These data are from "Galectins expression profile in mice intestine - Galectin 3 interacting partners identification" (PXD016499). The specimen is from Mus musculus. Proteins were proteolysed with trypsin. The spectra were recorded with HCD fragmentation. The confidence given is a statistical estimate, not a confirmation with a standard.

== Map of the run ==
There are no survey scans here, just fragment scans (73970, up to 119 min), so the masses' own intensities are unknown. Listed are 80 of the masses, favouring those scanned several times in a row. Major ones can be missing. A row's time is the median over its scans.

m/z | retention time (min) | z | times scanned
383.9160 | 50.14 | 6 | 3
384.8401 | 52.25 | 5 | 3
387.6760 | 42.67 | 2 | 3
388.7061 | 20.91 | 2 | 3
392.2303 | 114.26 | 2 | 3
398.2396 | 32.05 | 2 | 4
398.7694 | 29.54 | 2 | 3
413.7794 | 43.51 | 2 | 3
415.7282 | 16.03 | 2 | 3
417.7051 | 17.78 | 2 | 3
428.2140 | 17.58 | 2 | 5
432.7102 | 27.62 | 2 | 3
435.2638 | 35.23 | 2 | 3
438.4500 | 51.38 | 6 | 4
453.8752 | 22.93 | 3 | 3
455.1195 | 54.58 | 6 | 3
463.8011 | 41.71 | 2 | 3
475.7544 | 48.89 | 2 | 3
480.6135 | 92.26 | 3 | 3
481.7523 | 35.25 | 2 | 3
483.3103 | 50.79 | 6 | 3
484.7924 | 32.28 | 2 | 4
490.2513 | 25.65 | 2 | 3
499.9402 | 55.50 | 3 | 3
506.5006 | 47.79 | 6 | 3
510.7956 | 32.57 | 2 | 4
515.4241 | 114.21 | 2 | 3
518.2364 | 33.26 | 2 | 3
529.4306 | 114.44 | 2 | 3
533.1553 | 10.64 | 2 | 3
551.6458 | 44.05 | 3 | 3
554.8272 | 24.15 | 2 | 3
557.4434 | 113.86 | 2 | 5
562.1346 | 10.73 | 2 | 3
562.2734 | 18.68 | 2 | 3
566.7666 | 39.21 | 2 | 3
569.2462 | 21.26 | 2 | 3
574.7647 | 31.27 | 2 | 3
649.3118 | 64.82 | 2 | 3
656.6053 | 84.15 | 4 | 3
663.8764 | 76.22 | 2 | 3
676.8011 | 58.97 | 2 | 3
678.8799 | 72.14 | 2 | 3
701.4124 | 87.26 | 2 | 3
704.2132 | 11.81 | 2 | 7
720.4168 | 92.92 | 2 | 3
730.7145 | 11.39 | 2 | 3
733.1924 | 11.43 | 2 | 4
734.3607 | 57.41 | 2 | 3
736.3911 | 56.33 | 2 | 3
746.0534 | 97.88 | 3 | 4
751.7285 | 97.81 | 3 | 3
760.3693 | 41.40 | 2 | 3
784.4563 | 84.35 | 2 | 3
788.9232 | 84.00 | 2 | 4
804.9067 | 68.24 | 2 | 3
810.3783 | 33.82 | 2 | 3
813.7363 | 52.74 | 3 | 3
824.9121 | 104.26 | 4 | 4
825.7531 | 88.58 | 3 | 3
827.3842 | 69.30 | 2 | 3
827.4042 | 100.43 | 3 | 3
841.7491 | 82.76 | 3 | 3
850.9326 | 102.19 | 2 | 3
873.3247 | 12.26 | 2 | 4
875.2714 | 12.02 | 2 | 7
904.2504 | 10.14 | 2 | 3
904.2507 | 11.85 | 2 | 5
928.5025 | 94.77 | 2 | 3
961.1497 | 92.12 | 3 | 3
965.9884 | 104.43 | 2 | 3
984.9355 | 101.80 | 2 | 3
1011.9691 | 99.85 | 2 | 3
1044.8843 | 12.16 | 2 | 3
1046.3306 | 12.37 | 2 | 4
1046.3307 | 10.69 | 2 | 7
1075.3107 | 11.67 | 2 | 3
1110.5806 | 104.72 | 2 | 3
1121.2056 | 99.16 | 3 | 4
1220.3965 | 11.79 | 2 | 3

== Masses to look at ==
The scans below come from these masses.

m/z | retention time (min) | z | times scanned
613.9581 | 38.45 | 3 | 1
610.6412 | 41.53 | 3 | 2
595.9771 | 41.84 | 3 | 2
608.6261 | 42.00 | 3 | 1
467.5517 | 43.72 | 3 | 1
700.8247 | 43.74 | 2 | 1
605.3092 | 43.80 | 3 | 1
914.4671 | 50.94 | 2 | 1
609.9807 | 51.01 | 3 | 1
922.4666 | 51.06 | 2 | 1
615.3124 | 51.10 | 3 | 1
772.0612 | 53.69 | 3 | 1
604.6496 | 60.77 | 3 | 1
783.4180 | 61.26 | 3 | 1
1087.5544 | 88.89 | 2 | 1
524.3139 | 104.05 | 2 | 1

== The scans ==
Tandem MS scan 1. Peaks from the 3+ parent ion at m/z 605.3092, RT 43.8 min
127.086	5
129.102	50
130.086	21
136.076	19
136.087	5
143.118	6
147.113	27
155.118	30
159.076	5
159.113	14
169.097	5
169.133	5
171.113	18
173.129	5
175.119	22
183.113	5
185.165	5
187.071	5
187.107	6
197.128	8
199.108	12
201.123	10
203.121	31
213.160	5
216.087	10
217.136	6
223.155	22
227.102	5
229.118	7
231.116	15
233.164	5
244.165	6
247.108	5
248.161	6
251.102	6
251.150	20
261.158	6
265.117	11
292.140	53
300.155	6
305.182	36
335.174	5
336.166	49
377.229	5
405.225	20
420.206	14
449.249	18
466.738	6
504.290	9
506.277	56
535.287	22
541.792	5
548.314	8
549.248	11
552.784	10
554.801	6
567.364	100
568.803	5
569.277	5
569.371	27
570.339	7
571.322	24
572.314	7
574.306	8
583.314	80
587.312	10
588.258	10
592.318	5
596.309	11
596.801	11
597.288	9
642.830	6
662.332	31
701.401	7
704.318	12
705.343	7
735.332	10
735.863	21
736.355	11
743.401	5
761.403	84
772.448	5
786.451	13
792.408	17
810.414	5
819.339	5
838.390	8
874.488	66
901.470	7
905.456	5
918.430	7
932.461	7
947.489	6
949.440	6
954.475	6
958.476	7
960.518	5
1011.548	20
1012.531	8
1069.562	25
Labelled peaks:
175.119 y1
571.322 y5
786.451 y7
901.470 y8
1069.562 y10
535.287 y10^2
642.830 y12^2
735.863 y14^2
792.408 y15^2
231.116 b2
203.121 a2
Interpretation: VMLGETNPADSKPGT(+27.99)IR
Certainty: doubtful

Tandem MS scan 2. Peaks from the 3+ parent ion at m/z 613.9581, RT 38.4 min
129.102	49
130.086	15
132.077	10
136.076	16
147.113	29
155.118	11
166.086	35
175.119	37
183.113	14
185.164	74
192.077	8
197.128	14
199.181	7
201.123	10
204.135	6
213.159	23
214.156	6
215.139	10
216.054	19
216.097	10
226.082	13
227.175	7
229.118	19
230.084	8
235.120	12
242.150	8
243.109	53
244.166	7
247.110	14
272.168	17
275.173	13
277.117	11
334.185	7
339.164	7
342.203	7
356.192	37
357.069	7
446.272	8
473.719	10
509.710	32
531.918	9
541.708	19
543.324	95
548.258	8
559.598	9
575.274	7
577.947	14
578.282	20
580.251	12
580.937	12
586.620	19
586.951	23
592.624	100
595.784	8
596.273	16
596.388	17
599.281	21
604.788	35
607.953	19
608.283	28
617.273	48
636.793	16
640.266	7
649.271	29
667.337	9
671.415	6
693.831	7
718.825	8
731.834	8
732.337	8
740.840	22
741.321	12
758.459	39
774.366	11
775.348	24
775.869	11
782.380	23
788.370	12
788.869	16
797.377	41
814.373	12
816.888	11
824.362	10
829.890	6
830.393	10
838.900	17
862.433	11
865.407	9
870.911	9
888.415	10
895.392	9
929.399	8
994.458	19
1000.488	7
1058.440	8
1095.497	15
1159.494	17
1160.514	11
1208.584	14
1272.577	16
Labelled peaks:
175.119 y1
446.272 y4
543.324 y5
272.168 y5^2
671.415 y6
758.459 y7
740.840 y14^2
797.377 y15^2
870.911 y16^2
580.937 y16^3
247.110 b2
649.271 b12^2
731.834 y14-18^2
732.337 y14-17^2
788.370 y15-18^2
788.869 y15-17^2
838.900 y16-64^2
183.113 b2-64
640.266 b12-18^2
824.362 b16-18^2
592.624 precursor-64^3
607.953 precursor-18^3
608.283 precursor-17^3
Interpretation: VM(+15.99)LGETNPADSKPGTIR, carrying a calcium ion in place of two protons (+37.947 Da) at an undetermined site
Certainty: fairly confident

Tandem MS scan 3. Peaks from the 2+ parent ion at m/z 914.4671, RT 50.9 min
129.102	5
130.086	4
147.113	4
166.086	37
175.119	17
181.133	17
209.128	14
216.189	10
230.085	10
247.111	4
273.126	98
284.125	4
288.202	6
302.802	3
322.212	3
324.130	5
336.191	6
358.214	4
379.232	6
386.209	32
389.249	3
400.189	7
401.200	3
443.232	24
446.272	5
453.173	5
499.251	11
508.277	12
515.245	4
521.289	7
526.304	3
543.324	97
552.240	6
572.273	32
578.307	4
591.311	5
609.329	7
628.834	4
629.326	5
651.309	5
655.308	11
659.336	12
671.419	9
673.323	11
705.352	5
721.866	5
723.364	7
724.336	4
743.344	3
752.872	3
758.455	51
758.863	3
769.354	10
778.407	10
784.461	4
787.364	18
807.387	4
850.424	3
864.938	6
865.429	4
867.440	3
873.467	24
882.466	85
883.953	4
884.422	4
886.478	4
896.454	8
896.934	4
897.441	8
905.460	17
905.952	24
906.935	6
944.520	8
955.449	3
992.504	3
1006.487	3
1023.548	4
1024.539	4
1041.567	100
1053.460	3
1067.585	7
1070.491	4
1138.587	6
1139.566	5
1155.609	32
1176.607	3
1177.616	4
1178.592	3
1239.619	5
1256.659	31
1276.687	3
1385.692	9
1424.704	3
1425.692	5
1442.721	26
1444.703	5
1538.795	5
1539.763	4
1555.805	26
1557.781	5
Relative to scan 2, this peptide measures about 11.93 Da lighter. Shared peaks include scan 2's y1, y4, y5, y6 and y7.
Labelled peaks:
175.119 y1
288.202 y2
389.249 y3
446.272 y4
543.324 y5
671.419 y6
758.455 y7
873.467 y8
944.520 y9
1041.567 y10
521.289 y10^2
1155.609 y11
578.307 y11^2
1256.659 y12
628.834 y12^2
1385.692 y13
1442.721 y14
721.866 y14^2
1555.805 y15
778.407 y15^2
273.126 b2
386.209 b3
443.232 b4
572.273 b5
673.323 b6
787.364 b7
884.422 b8
955.449 b9
1070.491 b10
526.304 y5-17
1023.548 y10-18
1024.539 y10-17
1138.587 y11-17
1239.619 y12-17
1424.704 y14-18
1425.692 y14-17
1538.795 y15-17
209.128 b2-64
322.212 b3-64
379.232 b4-64
508.277 b5-64
655.308 b6-18
723.364 b7-64
769.354 b7-18
1006.487 b10-64
1053.460 b10-17
358.214 a3
882.466 precursor-64^2
905.460 precursor-18^2
905.952 precursor-17^2
284.125 int(PAD)
401.200 int(LGET)
499.251 int(PADSK)
Interpretation: (+26.02)-VM(+15.99)LGETNPADSKPGTIR
Certainty: fairly confident

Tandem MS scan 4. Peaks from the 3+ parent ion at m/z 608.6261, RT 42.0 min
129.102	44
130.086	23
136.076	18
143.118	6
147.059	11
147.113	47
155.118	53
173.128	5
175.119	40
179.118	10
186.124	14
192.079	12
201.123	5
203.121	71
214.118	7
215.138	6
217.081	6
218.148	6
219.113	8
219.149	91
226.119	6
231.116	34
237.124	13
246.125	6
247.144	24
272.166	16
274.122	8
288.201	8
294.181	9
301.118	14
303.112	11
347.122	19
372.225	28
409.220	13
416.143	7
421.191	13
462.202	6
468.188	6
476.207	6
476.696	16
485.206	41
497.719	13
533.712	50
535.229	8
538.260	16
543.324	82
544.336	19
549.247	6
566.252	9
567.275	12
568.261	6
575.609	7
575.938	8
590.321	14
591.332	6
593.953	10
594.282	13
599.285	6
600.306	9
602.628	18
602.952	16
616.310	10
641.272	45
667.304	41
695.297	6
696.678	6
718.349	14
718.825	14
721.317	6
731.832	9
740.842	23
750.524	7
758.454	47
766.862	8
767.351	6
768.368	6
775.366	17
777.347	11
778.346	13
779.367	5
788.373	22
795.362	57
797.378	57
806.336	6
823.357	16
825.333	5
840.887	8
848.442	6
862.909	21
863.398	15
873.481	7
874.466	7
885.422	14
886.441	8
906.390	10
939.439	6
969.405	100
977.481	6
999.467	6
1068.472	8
Compared with scan 2, this peptide measures about 16.00 Da lighter. Shared peaks include that scan's y1, y5, y5^2, y7, y14^2 and y15^2. Moved by the same mass, divided by the ion's charge: that scan's b2 to 231.116, b12^2 to 641.272, y16^2 to 862.909.
Labelled peaks:
175.119 y1
288.201 y2
543.324 y5
272.166 y5^2
758.454 y7
873.481 y8
740.842 y14^2
797.378 y15^2
862.909 y16^2
231.116 b2
641.272 b12^2
372.225 y3-17
186.124 y3-18^2
731.832 y14-18^2
788.373 y15-18^2
203.121 a2
602.628 precursor-18^3
602.952 precursor-17^3
Interpretation: VMLGETNPADSKPGTIR, carrying a calcium ion in place of two protons (+37.947 Da) at an undetermined site
Certainty: fairly confident

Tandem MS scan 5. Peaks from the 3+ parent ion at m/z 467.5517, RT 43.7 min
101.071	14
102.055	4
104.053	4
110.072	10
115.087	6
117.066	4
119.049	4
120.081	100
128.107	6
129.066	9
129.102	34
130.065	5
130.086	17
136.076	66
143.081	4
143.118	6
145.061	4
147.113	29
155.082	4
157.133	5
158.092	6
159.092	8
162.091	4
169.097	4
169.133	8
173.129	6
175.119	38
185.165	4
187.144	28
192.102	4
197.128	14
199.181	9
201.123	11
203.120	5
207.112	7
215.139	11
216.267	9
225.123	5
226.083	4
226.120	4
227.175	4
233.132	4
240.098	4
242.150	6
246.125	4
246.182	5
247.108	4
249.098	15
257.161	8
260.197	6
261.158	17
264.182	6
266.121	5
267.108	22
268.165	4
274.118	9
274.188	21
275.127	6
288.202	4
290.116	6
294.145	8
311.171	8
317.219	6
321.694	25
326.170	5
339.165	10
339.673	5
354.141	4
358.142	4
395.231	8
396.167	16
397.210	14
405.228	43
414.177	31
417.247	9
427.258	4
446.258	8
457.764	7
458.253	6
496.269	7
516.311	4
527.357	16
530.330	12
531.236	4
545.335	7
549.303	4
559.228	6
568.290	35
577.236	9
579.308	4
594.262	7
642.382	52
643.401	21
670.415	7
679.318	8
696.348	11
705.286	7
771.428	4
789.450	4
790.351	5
Labelled peaks:
175.119 y1
274.188 y2
405.228 y3
203.120 y3^2
568.290 y4
696.348 y5
267.108 b2
414.177 b3
577.236 b4
158.092 y1-17
257.161 y2-17
679.318 y5-17
249.098 b2-18
396.167 b3-18
559.228 b4-18
102.055 a1
101.071 imm. Q
104.053 imm. M
110.072 imm. H
120.081 imm. F
136.076 imm. Y
Interpretation: EHFYQQYMVR
Certainty: confident

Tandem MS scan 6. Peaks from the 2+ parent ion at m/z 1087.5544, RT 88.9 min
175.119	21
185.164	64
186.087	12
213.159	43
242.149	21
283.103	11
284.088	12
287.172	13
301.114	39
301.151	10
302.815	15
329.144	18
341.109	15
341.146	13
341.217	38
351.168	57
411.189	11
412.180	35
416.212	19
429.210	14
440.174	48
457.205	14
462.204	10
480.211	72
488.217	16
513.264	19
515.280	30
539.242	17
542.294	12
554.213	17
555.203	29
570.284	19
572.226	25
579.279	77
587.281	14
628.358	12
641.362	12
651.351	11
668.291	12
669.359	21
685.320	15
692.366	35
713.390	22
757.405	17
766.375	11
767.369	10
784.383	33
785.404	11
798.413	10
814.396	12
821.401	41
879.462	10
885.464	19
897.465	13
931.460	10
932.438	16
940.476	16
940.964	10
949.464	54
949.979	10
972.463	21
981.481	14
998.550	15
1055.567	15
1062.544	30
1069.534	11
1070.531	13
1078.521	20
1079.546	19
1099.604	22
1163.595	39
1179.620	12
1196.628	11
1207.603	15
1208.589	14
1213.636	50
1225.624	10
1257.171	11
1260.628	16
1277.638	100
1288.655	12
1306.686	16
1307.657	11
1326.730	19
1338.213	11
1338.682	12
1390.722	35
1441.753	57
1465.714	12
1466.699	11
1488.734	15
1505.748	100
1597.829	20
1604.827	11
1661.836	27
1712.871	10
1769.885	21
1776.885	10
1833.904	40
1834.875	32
Labelled peaks:
351.168 y3
480.211 y4
579.279 y5
692.366 y6
821.401 y7
949.464 y8
1062.544 y9
1163.595 y10
1277.638 y11
1390.722 y12
1505.748 y13
1604.827 y14
1661.836 y15
1776.885 y16
1833.904 y17
981.481 y18^2
213.159 b2
341.217 b3
513.264 b5
570.284 b6
669.359 b7
784.383 b8
897.465 b9
1225.624 b12
287.172 y3-64
416.212 y4-64
462.204 y4-18
515.280 y5-64
757.405 y7-64
885.464 y8-64
931.460 y8-18
932.438 y8-17
998.550 y9-64
1099.604 y10-64
1213.636 y11-64
1260.628 y11-17
1326.730 y12-64
1441.753 y13-64
1488.734 y13-17
1597.829 y15-64
1712.871 y16-64
1769.885 y17-64
972.463 y18-18^2
651.351 b7-18
766.375 b8-18
879.462 b9-18
1465.714 b14-17
185.164 a2
542.294 a6
641.362 a7
186.087 int(QG)
242.149 int(IQ)
301.114 int(QGD)
329.144 int(GDGV)
Interpretation: VIQGDGVDINTLQEIVEGM(+15.99)K
Certainty: confident

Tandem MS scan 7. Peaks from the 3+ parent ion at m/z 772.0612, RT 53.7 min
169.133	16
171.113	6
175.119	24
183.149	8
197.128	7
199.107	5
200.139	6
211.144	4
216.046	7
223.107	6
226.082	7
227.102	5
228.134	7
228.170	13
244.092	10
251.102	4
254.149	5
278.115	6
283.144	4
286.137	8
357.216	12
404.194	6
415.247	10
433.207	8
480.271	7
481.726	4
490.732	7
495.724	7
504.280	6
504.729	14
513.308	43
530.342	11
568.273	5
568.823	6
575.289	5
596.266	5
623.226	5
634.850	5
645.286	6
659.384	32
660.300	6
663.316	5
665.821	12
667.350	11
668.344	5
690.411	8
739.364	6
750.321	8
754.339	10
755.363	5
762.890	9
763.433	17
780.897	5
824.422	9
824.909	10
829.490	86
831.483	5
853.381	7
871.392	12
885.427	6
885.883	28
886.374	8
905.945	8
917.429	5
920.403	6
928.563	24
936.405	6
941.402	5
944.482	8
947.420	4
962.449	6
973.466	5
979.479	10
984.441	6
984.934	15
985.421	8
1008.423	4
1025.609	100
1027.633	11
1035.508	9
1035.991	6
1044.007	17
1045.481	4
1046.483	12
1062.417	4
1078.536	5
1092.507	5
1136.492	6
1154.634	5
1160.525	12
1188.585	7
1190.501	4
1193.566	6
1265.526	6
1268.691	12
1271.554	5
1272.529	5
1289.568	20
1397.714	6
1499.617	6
Labelled peaks:
175.119 y1
530.342 y4
659.384 y5
829.490 y7
415.247 y7^2
928.563 y8
1025.609 y9
513.308 y9^2
1154.634 y10
1268.691 y11
634.850 y11^2
780.897 y13^2
824.422 y14^2
905.945 y15^2
979.479 y16^2
1044.007 y17^2
228.170 b2
357.216 b3
504.280 b4
667.350 b5
917.429 b7
1046.483 b8
1160.525 b9
1289.568 b10
645.286 b10^2
200.139 y3-17^2
568.823 y10-18^2
1035.508 y17-17^2
211.144 b2-17
1271.554 b10-18
1272.529 b10-17
169.133 int(PV-28)
171.113 int(GI)
197.128 int(PV)
199.107 int(EP-28)
223.107 int(YS-28)
226.082 int(EN-18)
227.102 int(EP)
228.134 int(NL)
244.092 int(EN)
251.102 int(YS)
254.149 int(PVG)
568.273 int(KEFY)
Interpretation: VKEFYSYENEPVGIENLKR
Certainty: confident

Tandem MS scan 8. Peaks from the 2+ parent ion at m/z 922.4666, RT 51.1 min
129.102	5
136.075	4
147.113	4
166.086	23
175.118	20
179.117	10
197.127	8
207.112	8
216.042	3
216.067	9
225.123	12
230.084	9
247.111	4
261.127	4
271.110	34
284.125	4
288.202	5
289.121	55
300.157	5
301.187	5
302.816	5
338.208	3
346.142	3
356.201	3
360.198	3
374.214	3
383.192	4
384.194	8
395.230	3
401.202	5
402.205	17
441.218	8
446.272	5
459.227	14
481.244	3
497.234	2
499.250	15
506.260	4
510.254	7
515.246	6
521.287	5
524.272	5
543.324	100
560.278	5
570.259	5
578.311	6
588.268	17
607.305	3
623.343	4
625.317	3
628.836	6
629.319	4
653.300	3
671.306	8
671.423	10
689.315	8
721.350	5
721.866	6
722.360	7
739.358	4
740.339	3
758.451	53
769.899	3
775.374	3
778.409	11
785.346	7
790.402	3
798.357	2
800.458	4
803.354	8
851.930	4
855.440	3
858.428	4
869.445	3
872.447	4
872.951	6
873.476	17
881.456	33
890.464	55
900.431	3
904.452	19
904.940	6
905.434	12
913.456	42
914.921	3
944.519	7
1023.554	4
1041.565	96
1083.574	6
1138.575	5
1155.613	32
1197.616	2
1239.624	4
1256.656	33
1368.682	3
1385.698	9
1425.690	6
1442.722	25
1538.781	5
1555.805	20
Relative to scan 2, the neutral mass is about 4.07 Da heavier. Recurring here: scan 2's y1, y4, y5, y6 and y7.
Labelled peaks:
175.118 y1
288.202 y2
446.272 y4
543.324 y5
671.423 y6
758.451 y7
873.476 y8
944.519 y9
1041.565 y10
521.287 y10^2
1155.613 y11
578.311 y11^2
1256.656 y12
628.836 y12^2
1385.698 y13
1442.722 y14
721.866 y14^2
1555.805 y15
778.409 y15^2
851.930 y16^2
289.121 b2
402.205 b3
459.227 b4
588.268 b5
689.315 b6
803.354 b7
1023.554 y10-18
1138.575 y11-17
1239.624 y12-17
1368.682 y13-17
1425.690 y14-17
1538.781 y15-17
769.899 y15-17^2
225.123 b2-64
271.110 b2-18
338.208 b3-64
384.194 b3-18
395.230 b4-64
441.218 b4-18
524.272 b5-64
570.259 b5-18
625.317 b6-64
671.306 b6-18
739.358 b7-64
785.346 b7-18
261.127 a2
374.214 a3
560.278 a5
890.464 precursor-64^2
913.456 precursor-18^2
284.125 int(PAD)
300.157 int(LGE)
401.202 int(LGET)
499.250 int(PADSK)
Interpretation: (+42.01)-VM(+15.99)LGETNPADSKPGTIR
Certainty: leaning

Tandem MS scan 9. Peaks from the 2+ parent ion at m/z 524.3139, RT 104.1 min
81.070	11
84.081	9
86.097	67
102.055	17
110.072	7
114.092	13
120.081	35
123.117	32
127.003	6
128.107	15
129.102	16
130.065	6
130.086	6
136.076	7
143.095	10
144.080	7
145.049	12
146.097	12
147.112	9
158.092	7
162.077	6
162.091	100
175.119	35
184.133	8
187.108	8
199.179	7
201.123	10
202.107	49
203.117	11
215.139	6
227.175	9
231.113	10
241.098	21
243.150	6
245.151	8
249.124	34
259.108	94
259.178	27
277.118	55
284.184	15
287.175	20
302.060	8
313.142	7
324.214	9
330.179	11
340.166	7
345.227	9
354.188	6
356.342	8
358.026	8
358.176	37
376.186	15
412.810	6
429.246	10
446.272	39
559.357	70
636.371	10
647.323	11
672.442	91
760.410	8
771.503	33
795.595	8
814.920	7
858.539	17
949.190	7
Labelled peaks:
175.119 y1
345.227 y3
446.272 y4
559.357 y5
672.442 y6
771.503 y7
858.539 y8
277.118 b2
376.186 b3
158.092 y1-17
429.246 y4-17
259.108 b2-18
358.176 b3-18
162.091 a1
249.124 a2
187.108 int(SV)
199.179 int(LI-28)
215.139 int(IT)
227.175 int(LI)
86.097 imm. L/I
120.081 imm. F
Interpretation: (+42.01)-FSVLITGLR
Certainty: fairly confident

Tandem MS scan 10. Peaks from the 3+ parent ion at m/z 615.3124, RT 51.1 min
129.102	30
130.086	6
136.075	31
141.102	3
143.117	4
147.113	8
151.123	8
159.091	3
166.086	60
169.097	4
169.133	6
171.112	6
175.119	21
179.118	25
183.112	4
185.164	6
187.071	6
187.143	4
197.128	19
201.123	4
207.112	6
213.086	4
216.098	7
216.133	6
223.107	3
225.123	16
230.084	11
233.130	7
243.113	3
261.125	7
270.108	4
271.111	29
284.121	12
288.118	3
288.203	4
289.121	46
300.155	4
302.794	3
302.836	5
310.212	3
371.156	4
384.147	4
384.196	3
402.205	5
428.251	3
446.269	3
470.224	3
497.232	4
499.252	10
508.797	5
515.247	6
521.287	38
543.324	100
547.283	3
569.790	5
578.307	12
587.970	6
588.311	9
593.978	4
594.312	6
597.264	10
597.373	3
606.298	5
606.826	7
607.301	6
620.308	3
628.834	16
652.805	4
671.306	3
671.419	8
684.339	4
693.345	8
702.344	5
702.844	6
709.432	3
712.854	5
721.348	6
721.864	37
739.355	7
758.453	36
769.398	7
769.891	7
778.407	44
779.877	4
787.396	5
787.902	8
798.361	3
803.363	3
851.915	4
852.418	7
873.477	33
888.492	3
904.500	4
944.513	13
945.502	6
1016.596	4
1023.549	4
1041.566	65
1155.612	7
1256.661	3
Compared with scan 2, this peptide measures about 4.06 Da heavier. Shared peaks include that scan's y1, y4, y5, y6 and y7.
Labelled peaks:
175.119 y1
288.203 y2
446.269 y4
543.324 y5
671.419 y6
758.453 y7
873.477 y8
944.513 y9
1041.566 y10
521.287 y10^2
1155.612 y11
578.307 y11^2
1256.661 y12
628.834 y12^2
721.864 y14^2
778.407 y15^2
851.915 y16^2
289.121 b2
402.205 b3
803.363 b7
1023.549 y10-18
569.790 y11-17^2
712.854 y14-18^2
769.398 y15-18^2
769.891 y15-17^2
225.123 b2-64
271.111 b2-18
384.196 b3-18
671.306 b6-18
261.125 a2
593.978 precursor-64^3
141.102 int(PA-28)
143.117 int(LG-28)
169.097 int(PA)
171.112 int(LG)
187.071 int(GE)
216.098 int(TN)
216.133 int(SK)
270.108 int(GET-18)
284.121 int(PAD)
288.118 int(GET)
300.155 int(LGE)
371.156 int(PADS)
499.252 int(PADSK)
594.312 precursor-64^3 iso1
852.418 y16^2 iso1
Interpretation: (+42.01)-VM(+15.99)LGETNPADSKPGTIR
Certainty: fairly confident

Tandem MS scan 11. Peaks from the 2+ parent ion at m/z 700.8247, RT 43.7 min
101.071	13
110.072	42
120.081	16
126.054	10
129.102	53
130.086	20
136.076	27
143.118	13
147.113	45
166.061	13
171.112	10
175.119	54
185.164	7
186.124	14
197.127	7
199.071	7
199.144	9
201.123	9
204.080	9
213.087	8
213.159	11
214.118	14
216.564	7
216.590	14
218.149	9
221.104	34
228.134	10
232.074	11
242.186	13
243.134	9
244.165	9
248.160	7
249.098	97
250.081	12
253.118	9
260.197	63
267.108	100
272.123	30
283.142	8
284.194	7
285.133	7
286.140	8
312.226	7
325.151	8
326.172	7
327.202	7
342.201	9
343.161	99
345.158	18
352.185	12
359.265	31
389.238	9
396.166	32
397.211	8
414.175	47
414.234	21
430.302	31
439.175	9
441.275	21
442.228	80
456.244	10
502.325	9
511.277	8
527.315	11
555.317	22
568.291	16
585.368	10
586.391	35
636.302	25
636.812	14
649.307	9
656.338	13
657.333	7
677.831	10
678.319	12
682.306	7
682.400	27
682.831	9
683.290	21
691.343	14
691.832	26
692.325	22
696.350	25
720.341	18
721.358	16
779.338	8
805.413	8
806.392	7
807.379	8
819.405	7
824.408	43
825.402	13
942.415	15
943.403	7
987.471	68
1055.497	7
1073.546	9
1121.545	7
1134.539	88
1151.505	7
The same neutral mass as scan 5, at another charge and at about the same time. Shared peaks include that scan's b2, b3, y1, y4 and y5.
Labelled peaks:
175.119 y1
568.291 y4
696.350 y5
824.408 y6
987.471 y7
1134.539 y8
636.302 y9^2
267.108 b2
414.175 b3
807.379 y6-17
249.098 b2-18
396.166 b3-18
101.071 imm. Q
110.072 imm. H
120.081 imm. F
136.076 imm. Y
Interpretation: EHFYQQYMVR
Certainty: confident

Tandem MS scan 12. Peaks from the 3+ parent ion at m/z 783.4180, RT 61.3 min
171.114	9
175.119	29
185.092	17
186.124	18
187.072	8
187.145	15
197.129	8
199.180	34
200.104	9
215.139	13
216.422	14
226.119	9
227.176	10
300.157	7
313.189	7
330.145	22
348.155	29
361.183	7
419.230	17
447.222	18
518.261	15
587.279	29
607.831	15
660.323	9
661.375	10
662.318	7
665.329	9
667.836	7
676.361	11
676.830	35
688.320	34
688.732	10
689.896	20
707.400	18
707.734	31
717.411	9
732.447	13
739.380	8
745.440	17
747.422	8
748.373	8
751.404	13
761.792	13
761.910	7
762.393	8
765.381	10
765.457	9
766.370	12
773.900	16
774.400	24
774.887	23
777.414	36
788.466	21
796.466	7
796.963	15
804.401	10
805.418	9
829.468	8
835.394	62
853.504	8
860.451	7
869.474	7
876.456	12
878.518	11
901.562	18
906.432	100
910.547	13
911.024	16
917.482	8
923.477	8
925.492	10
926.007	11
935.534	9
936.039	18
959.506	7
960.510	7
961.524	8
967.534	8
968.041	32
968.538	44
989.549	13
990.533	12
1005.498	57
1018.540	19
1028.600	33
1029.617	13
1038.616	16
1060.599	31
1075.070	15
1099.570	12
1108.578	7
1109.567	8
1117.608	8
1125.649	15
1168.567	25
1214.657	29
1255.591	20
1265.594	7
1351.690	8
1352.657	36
Labelled peaks:
175.119 y1
747.422 y7
876.456 y8
989.549 y9
1117.608 y10
1214.657 y11
607.831 y11^2
1351.690 y12
676.361 y12^2
925.492 y16^2
1018.540 y18^2
1075.070 y19^2
200.104 b2
313.189 b3
667.836 y12-17^2
860.451 y15-17^2
777.414 precursor-18^3
Interpretation: QALGELQEKHPQLEAVLMGTR
Certainty: fairly confident
Probably mixed in: ITPSYVAFTPEGER [z=2] - b2 215.139, y3 361.183, y5 587.279, y7 835.394, y8 906.432, y9 1005.498, y10 1168.567, y11 1255.591, y12 1352.657

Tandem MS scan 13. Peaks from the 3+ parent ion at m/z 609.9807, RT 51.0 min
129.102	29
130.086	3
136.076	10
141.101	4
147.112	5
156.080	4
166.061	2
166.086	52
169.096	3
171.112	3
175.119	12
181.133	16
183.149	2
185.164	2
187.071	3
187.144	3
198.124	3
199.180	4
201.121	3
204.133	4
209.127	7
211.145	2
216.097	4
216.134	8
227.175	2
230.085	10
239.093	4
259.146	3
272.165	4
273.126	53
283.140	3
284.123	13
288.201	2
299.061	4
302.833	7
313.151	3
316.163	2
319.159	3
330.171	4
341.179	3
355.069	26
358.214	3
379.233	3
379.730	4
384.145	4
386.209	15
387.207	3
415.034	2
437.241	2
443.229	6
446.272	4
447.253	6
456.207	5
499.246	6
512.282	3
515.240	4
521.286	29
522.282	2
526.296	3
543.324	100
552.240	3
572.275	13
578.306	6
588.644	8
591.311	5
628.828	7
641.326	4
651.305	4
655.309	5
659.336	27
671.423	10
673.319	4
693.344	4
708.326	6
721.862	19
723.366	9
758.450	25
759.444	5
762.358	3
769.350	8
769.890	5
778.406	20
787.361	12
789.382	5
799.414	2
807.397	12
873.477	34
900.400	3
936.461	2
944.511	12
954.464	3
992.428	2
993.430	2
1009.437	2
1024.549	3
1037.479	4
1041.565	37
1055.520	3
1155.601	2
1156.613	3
Same neutral mass as scan 3, in a different charge state and at about the same time. Recurring here: that scan's y9, y10, y10^2, y11, y11^2, y12^2, y14^2 and y15^2.
Labelled peaks:
175.119 y1
288.201 y2
446.272 y4
543.324 y5
272.165 y5^2
671.423 y6
758.450 y7
379.730 y7^2
873.477 y8
437.241 y8^2
944.511 y9
1041.565 y10
521.286 y10^2
1155.601 y11
578.306 y11^2
628.828 y12^2
693.344 y13^2
721.862 y14^2
778.406 y15^2
273.126 b2
386.209 b3
443.229 b4
572.275 b5
673.319 b6
787.361 b7
526.296 y5-17
512.282 y10-18^2
769.890 y15-17^2
209.127 b2-64
379.233 b4-64
655.309 b6-18
723.366 b7-64
769.350 b7-18
762.358 b15-17^2
358.214 a3
588.644 precursor-64^3
141.101 int(PA-28)
169.096 int(PA)
171.112 int(LG)
187.071 int(GE)
198.124 int(SK-18)
216.097 int(TN)
216.134 int(SK)
283.140 int(NPA)
284.123 int(PAD)
313.151 int(TNP)
499.246 int(PADSK)
1156.613 y11 iso1
Interpretation: (+26.02)-VM(+15.99)LGETNPADSKPGTIR
Certainty: fairly confident

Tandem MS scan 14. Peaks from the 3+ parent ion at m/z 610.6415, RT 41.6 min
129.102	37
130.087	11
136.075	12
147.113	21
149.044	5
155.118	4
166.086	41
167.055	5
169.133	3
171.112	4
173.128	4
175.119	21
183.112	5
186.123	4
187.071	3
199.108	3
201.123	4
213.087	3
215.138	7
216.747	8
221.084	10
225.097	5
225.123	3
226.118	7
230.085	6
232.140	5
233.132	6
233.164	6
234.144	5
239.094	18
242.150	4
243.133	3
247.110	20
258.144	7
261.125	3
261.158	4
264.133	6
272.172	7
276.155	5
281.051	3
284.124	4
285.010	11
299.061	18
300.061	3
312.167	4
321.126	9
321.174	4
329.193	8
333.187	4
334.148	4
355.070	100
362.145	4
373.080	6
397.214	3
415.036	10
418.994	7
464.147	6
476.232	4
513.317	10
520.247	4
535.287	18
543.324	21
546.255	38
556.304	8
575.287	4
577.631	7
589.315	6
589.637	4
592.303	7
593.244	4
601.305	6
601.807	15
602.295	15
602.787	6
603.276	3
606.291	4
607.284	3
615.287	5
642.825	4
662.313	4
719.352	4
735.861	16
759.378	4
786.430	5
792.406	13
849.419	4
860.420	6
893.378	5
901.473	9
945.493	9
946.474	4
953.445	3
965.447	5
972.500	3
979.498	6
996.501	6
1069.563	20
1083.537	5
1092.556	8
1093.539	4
Against scan 2, the neutral mass is about 9.95 Da lighter. Recurring here: scan 2's b2, y1 and y5. Moved by the same mass, divided by the ion's charge: scan 2's y14^2 to 735.861, y15^2 to 792.406.
Labelled peaks:
175.119 y1
543.324 y5
901.473 y8
972.500 y9
1069.563 y10
535.287 y10^2
592.303 y11^2
642.825 y12^2
735.861 y14^2
792.406 y15^2
247.110 b2
546.255 b5
186.123 y3-18^2
183.112 b2-64
284.124 int(PAD)
Interpretation: VM(+15.99)LGETNPADS(+27.99)KPGTIR
Certainty: fairly confident

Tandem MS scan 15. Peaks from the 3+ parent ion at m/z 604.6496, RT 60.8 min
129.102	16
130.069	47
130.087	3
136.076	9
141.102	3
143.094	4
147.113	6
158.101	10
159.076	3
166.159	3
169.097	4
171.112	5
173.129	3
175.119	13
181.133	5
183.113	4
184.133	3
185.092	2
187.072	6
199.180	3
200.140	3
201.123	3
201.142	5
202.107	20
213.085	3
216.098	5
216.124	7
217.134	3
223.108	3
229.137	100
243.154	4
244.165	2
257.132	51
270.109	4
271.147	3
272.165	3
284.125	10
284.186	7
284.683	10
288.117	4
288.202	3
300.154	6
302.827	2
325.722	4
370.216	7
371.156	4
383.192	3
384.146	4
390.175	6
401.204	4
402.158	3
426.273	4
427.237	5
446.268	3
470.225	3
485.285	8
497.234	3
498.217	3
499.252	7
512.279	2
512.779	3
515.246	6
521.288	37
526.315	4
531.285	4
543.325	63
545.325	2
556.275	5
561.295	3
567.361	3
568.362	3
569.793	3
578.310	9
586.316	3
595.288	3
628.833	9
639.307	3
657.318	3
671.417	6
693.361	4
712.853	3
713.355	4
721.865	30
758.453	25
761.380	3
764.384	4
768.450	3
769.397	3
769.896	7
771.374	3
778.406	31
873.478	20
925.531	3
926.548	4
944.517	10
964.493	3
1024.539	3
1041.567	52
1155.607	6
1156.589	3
Compared with scan 3, this peptide measures about 15.99 Da lighter. Shared peaks include scan 3's y9, y10, y10^2, y11, y11^2, y12^2, y14^2 and y15^2. Moved by the same mass: that scan's b2 to 257.132, b3 to 370.216, b4 to 427.237, b5 to 556.275, b7 to 771.374.
Labelled peaks:
175.119 y1
288.202 y2
446.268 y4
543.325 y5
272.165 y5^2
671.417 y6
758.453 y7
873.478 y8
944.517 y9
1041.567 y10
521.288 y10^2
1155.607 y11
578.310 y11^2
628.833 y12^2
693.361 y13^2
721.865 y14^2
778.406 y15^2
257.132 b2
370.216 b3
427.237 b4
556.275 b5
771.374 b7
1024.539 y10-17
512.279 y10-18^2
512.779 y10-17^2
569.793 y11-17^2
712.853 y14-18^2
713.355 y14-17^2
769.397 y15-18^2
769.896 y15-17^2
229.137 a2
141.102 int(PA-28)
159.076 int(GT)
169.097 int(PA)
171.112 int(LG)
187.072 int(GE)
216.098 int(TN)
270.109 int(GET-18)
284.125 int(PAD)
288.117 int(GET)
300.154 int(LGE)
371.156 int(PADS)
401.204 int(LGET)
499.252 int(PADSK)
Interpretation: (+26.02)-VMLGETNPADSKPGTIR
Certainty: fairly confident

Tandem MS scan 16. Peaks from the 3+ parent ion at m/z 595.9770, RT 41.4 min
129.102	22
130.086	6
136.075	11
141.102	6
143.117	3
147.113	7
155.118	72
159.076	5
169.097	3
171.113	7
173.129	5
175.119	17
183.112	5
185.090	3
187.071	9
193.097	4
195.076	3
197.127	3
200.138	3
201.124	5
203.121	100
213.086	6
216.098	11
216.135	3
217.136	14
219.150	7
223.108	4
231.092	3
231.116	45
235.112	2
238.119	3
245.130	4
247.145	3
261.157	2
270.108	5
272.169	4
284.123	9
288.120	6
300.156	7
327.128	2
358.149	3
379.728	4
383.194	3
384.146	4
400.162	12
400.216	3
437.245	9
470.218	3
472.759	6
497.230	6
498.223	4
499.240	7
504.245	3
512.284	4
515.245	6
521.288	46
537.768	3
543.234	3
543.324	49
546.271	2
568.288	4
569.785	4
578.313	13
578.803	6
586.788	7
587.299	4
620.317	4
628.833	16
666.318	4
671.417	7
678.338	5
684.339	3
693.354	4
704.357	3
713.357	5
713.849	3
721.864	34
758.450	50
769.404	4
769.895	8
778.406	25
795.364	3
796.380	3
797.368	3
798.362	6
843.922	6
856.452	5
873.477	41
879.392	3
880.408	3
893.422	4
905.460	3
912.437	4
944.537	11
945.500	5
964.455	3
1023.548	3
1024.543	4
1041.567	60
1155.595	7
Compared with scan 15, the neutral mass is about 26.02 Da lighter. Recurring here: scan 15's y8, y10, y10^2, y11^2, y12^2, y13^2, y14^2 and y15^2. Moved by the same mass: that scan's b2 to 231.116.
Labelled peaks:
175.119 y1
543.324 y5
272.169 y5^2
671.417 y6
758.450 y7
379.728 y7^2
873.477 y8
437.245 y8^2
472.759 y9^2
1041.567 y10
521.288 y10^2
578.313 y11^2
628.833 y12^2
693.354 y13^2
721.864 y14^2
778.406 y15^2
843.922 y16^2
231.116 b2
856.452 y8-17
1023.548 y10-18
1024.543 y10-17
512.284 y10-18^2
620.317 y12-17^2
713.357 y14-17^2
769.404 y15-18^2
769.895 y15-17^2
203.121 a2
141.102 int(PA-28)
143.117 int(LG-28)
159.076 int(GT)
169.097 int(PA)
171.113 int(LG)
187.071 int(GE)
216.098 int(TN)
216.135 int(SK)
217.136 int(ML-28)
245.130 int(ML)
270.108 int(GET-18)
284.123 int(PAD)
288.120 int(GET)
300.156 int(LGE)
Interpretation: VMLGETNPADSKPGTIR
Certainty: confident

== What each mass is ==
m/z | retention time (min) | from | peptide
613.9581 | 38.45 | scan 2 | VM(+15.99)LGETNPADSKPGTIR + a calcium ion in place of two protons (+37.947 Da) (site open)
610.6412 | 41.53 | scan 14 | VM(+15.99)LGETNPADS(+27.99)KPGTIR
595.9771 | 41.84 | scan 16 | VMLGETNPADSKPGTIR
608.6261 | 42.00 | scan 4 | VMLGETNPADSKPGTIR and a calcium ion in place of two protons (+37.947 Da), position not fixed by the fragments
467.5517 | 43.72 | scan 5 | EHFYQQYMVR
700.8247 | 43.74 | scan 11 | EHFYQQYMVR
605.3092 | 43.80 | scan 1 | VMLGETNPADSKPGT(+27.99)IR (only a guess)
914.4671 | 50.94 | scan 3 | (+26.02)-VM(+15.99)LGETNPADSKPGTIR
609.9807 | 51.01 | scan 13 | (+26.02)-VM(+15.99)LGETNPADSKPGTIR
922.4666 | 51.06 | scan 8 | (+42.01)-VM(+15.99)LGETNPADSKPGTIR (uncertain)
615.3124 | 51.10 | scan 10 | (+42.01)-VM(+15.99)LGETNPADSKPGTIR
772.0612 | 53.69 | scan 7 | VKEFYSYENEPVGIENLKR
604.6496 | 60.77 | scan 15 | (+26.02)-VMLGETNPADSKPGTIR
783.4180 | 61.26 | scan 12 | QALGELQEKHPQLEAVLMGTR
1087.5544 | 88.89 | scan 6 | VIQGDGVDINTLQEIVEGM(+15.99)K
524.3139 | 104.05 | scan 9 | (+42.01)-FSVLITGLR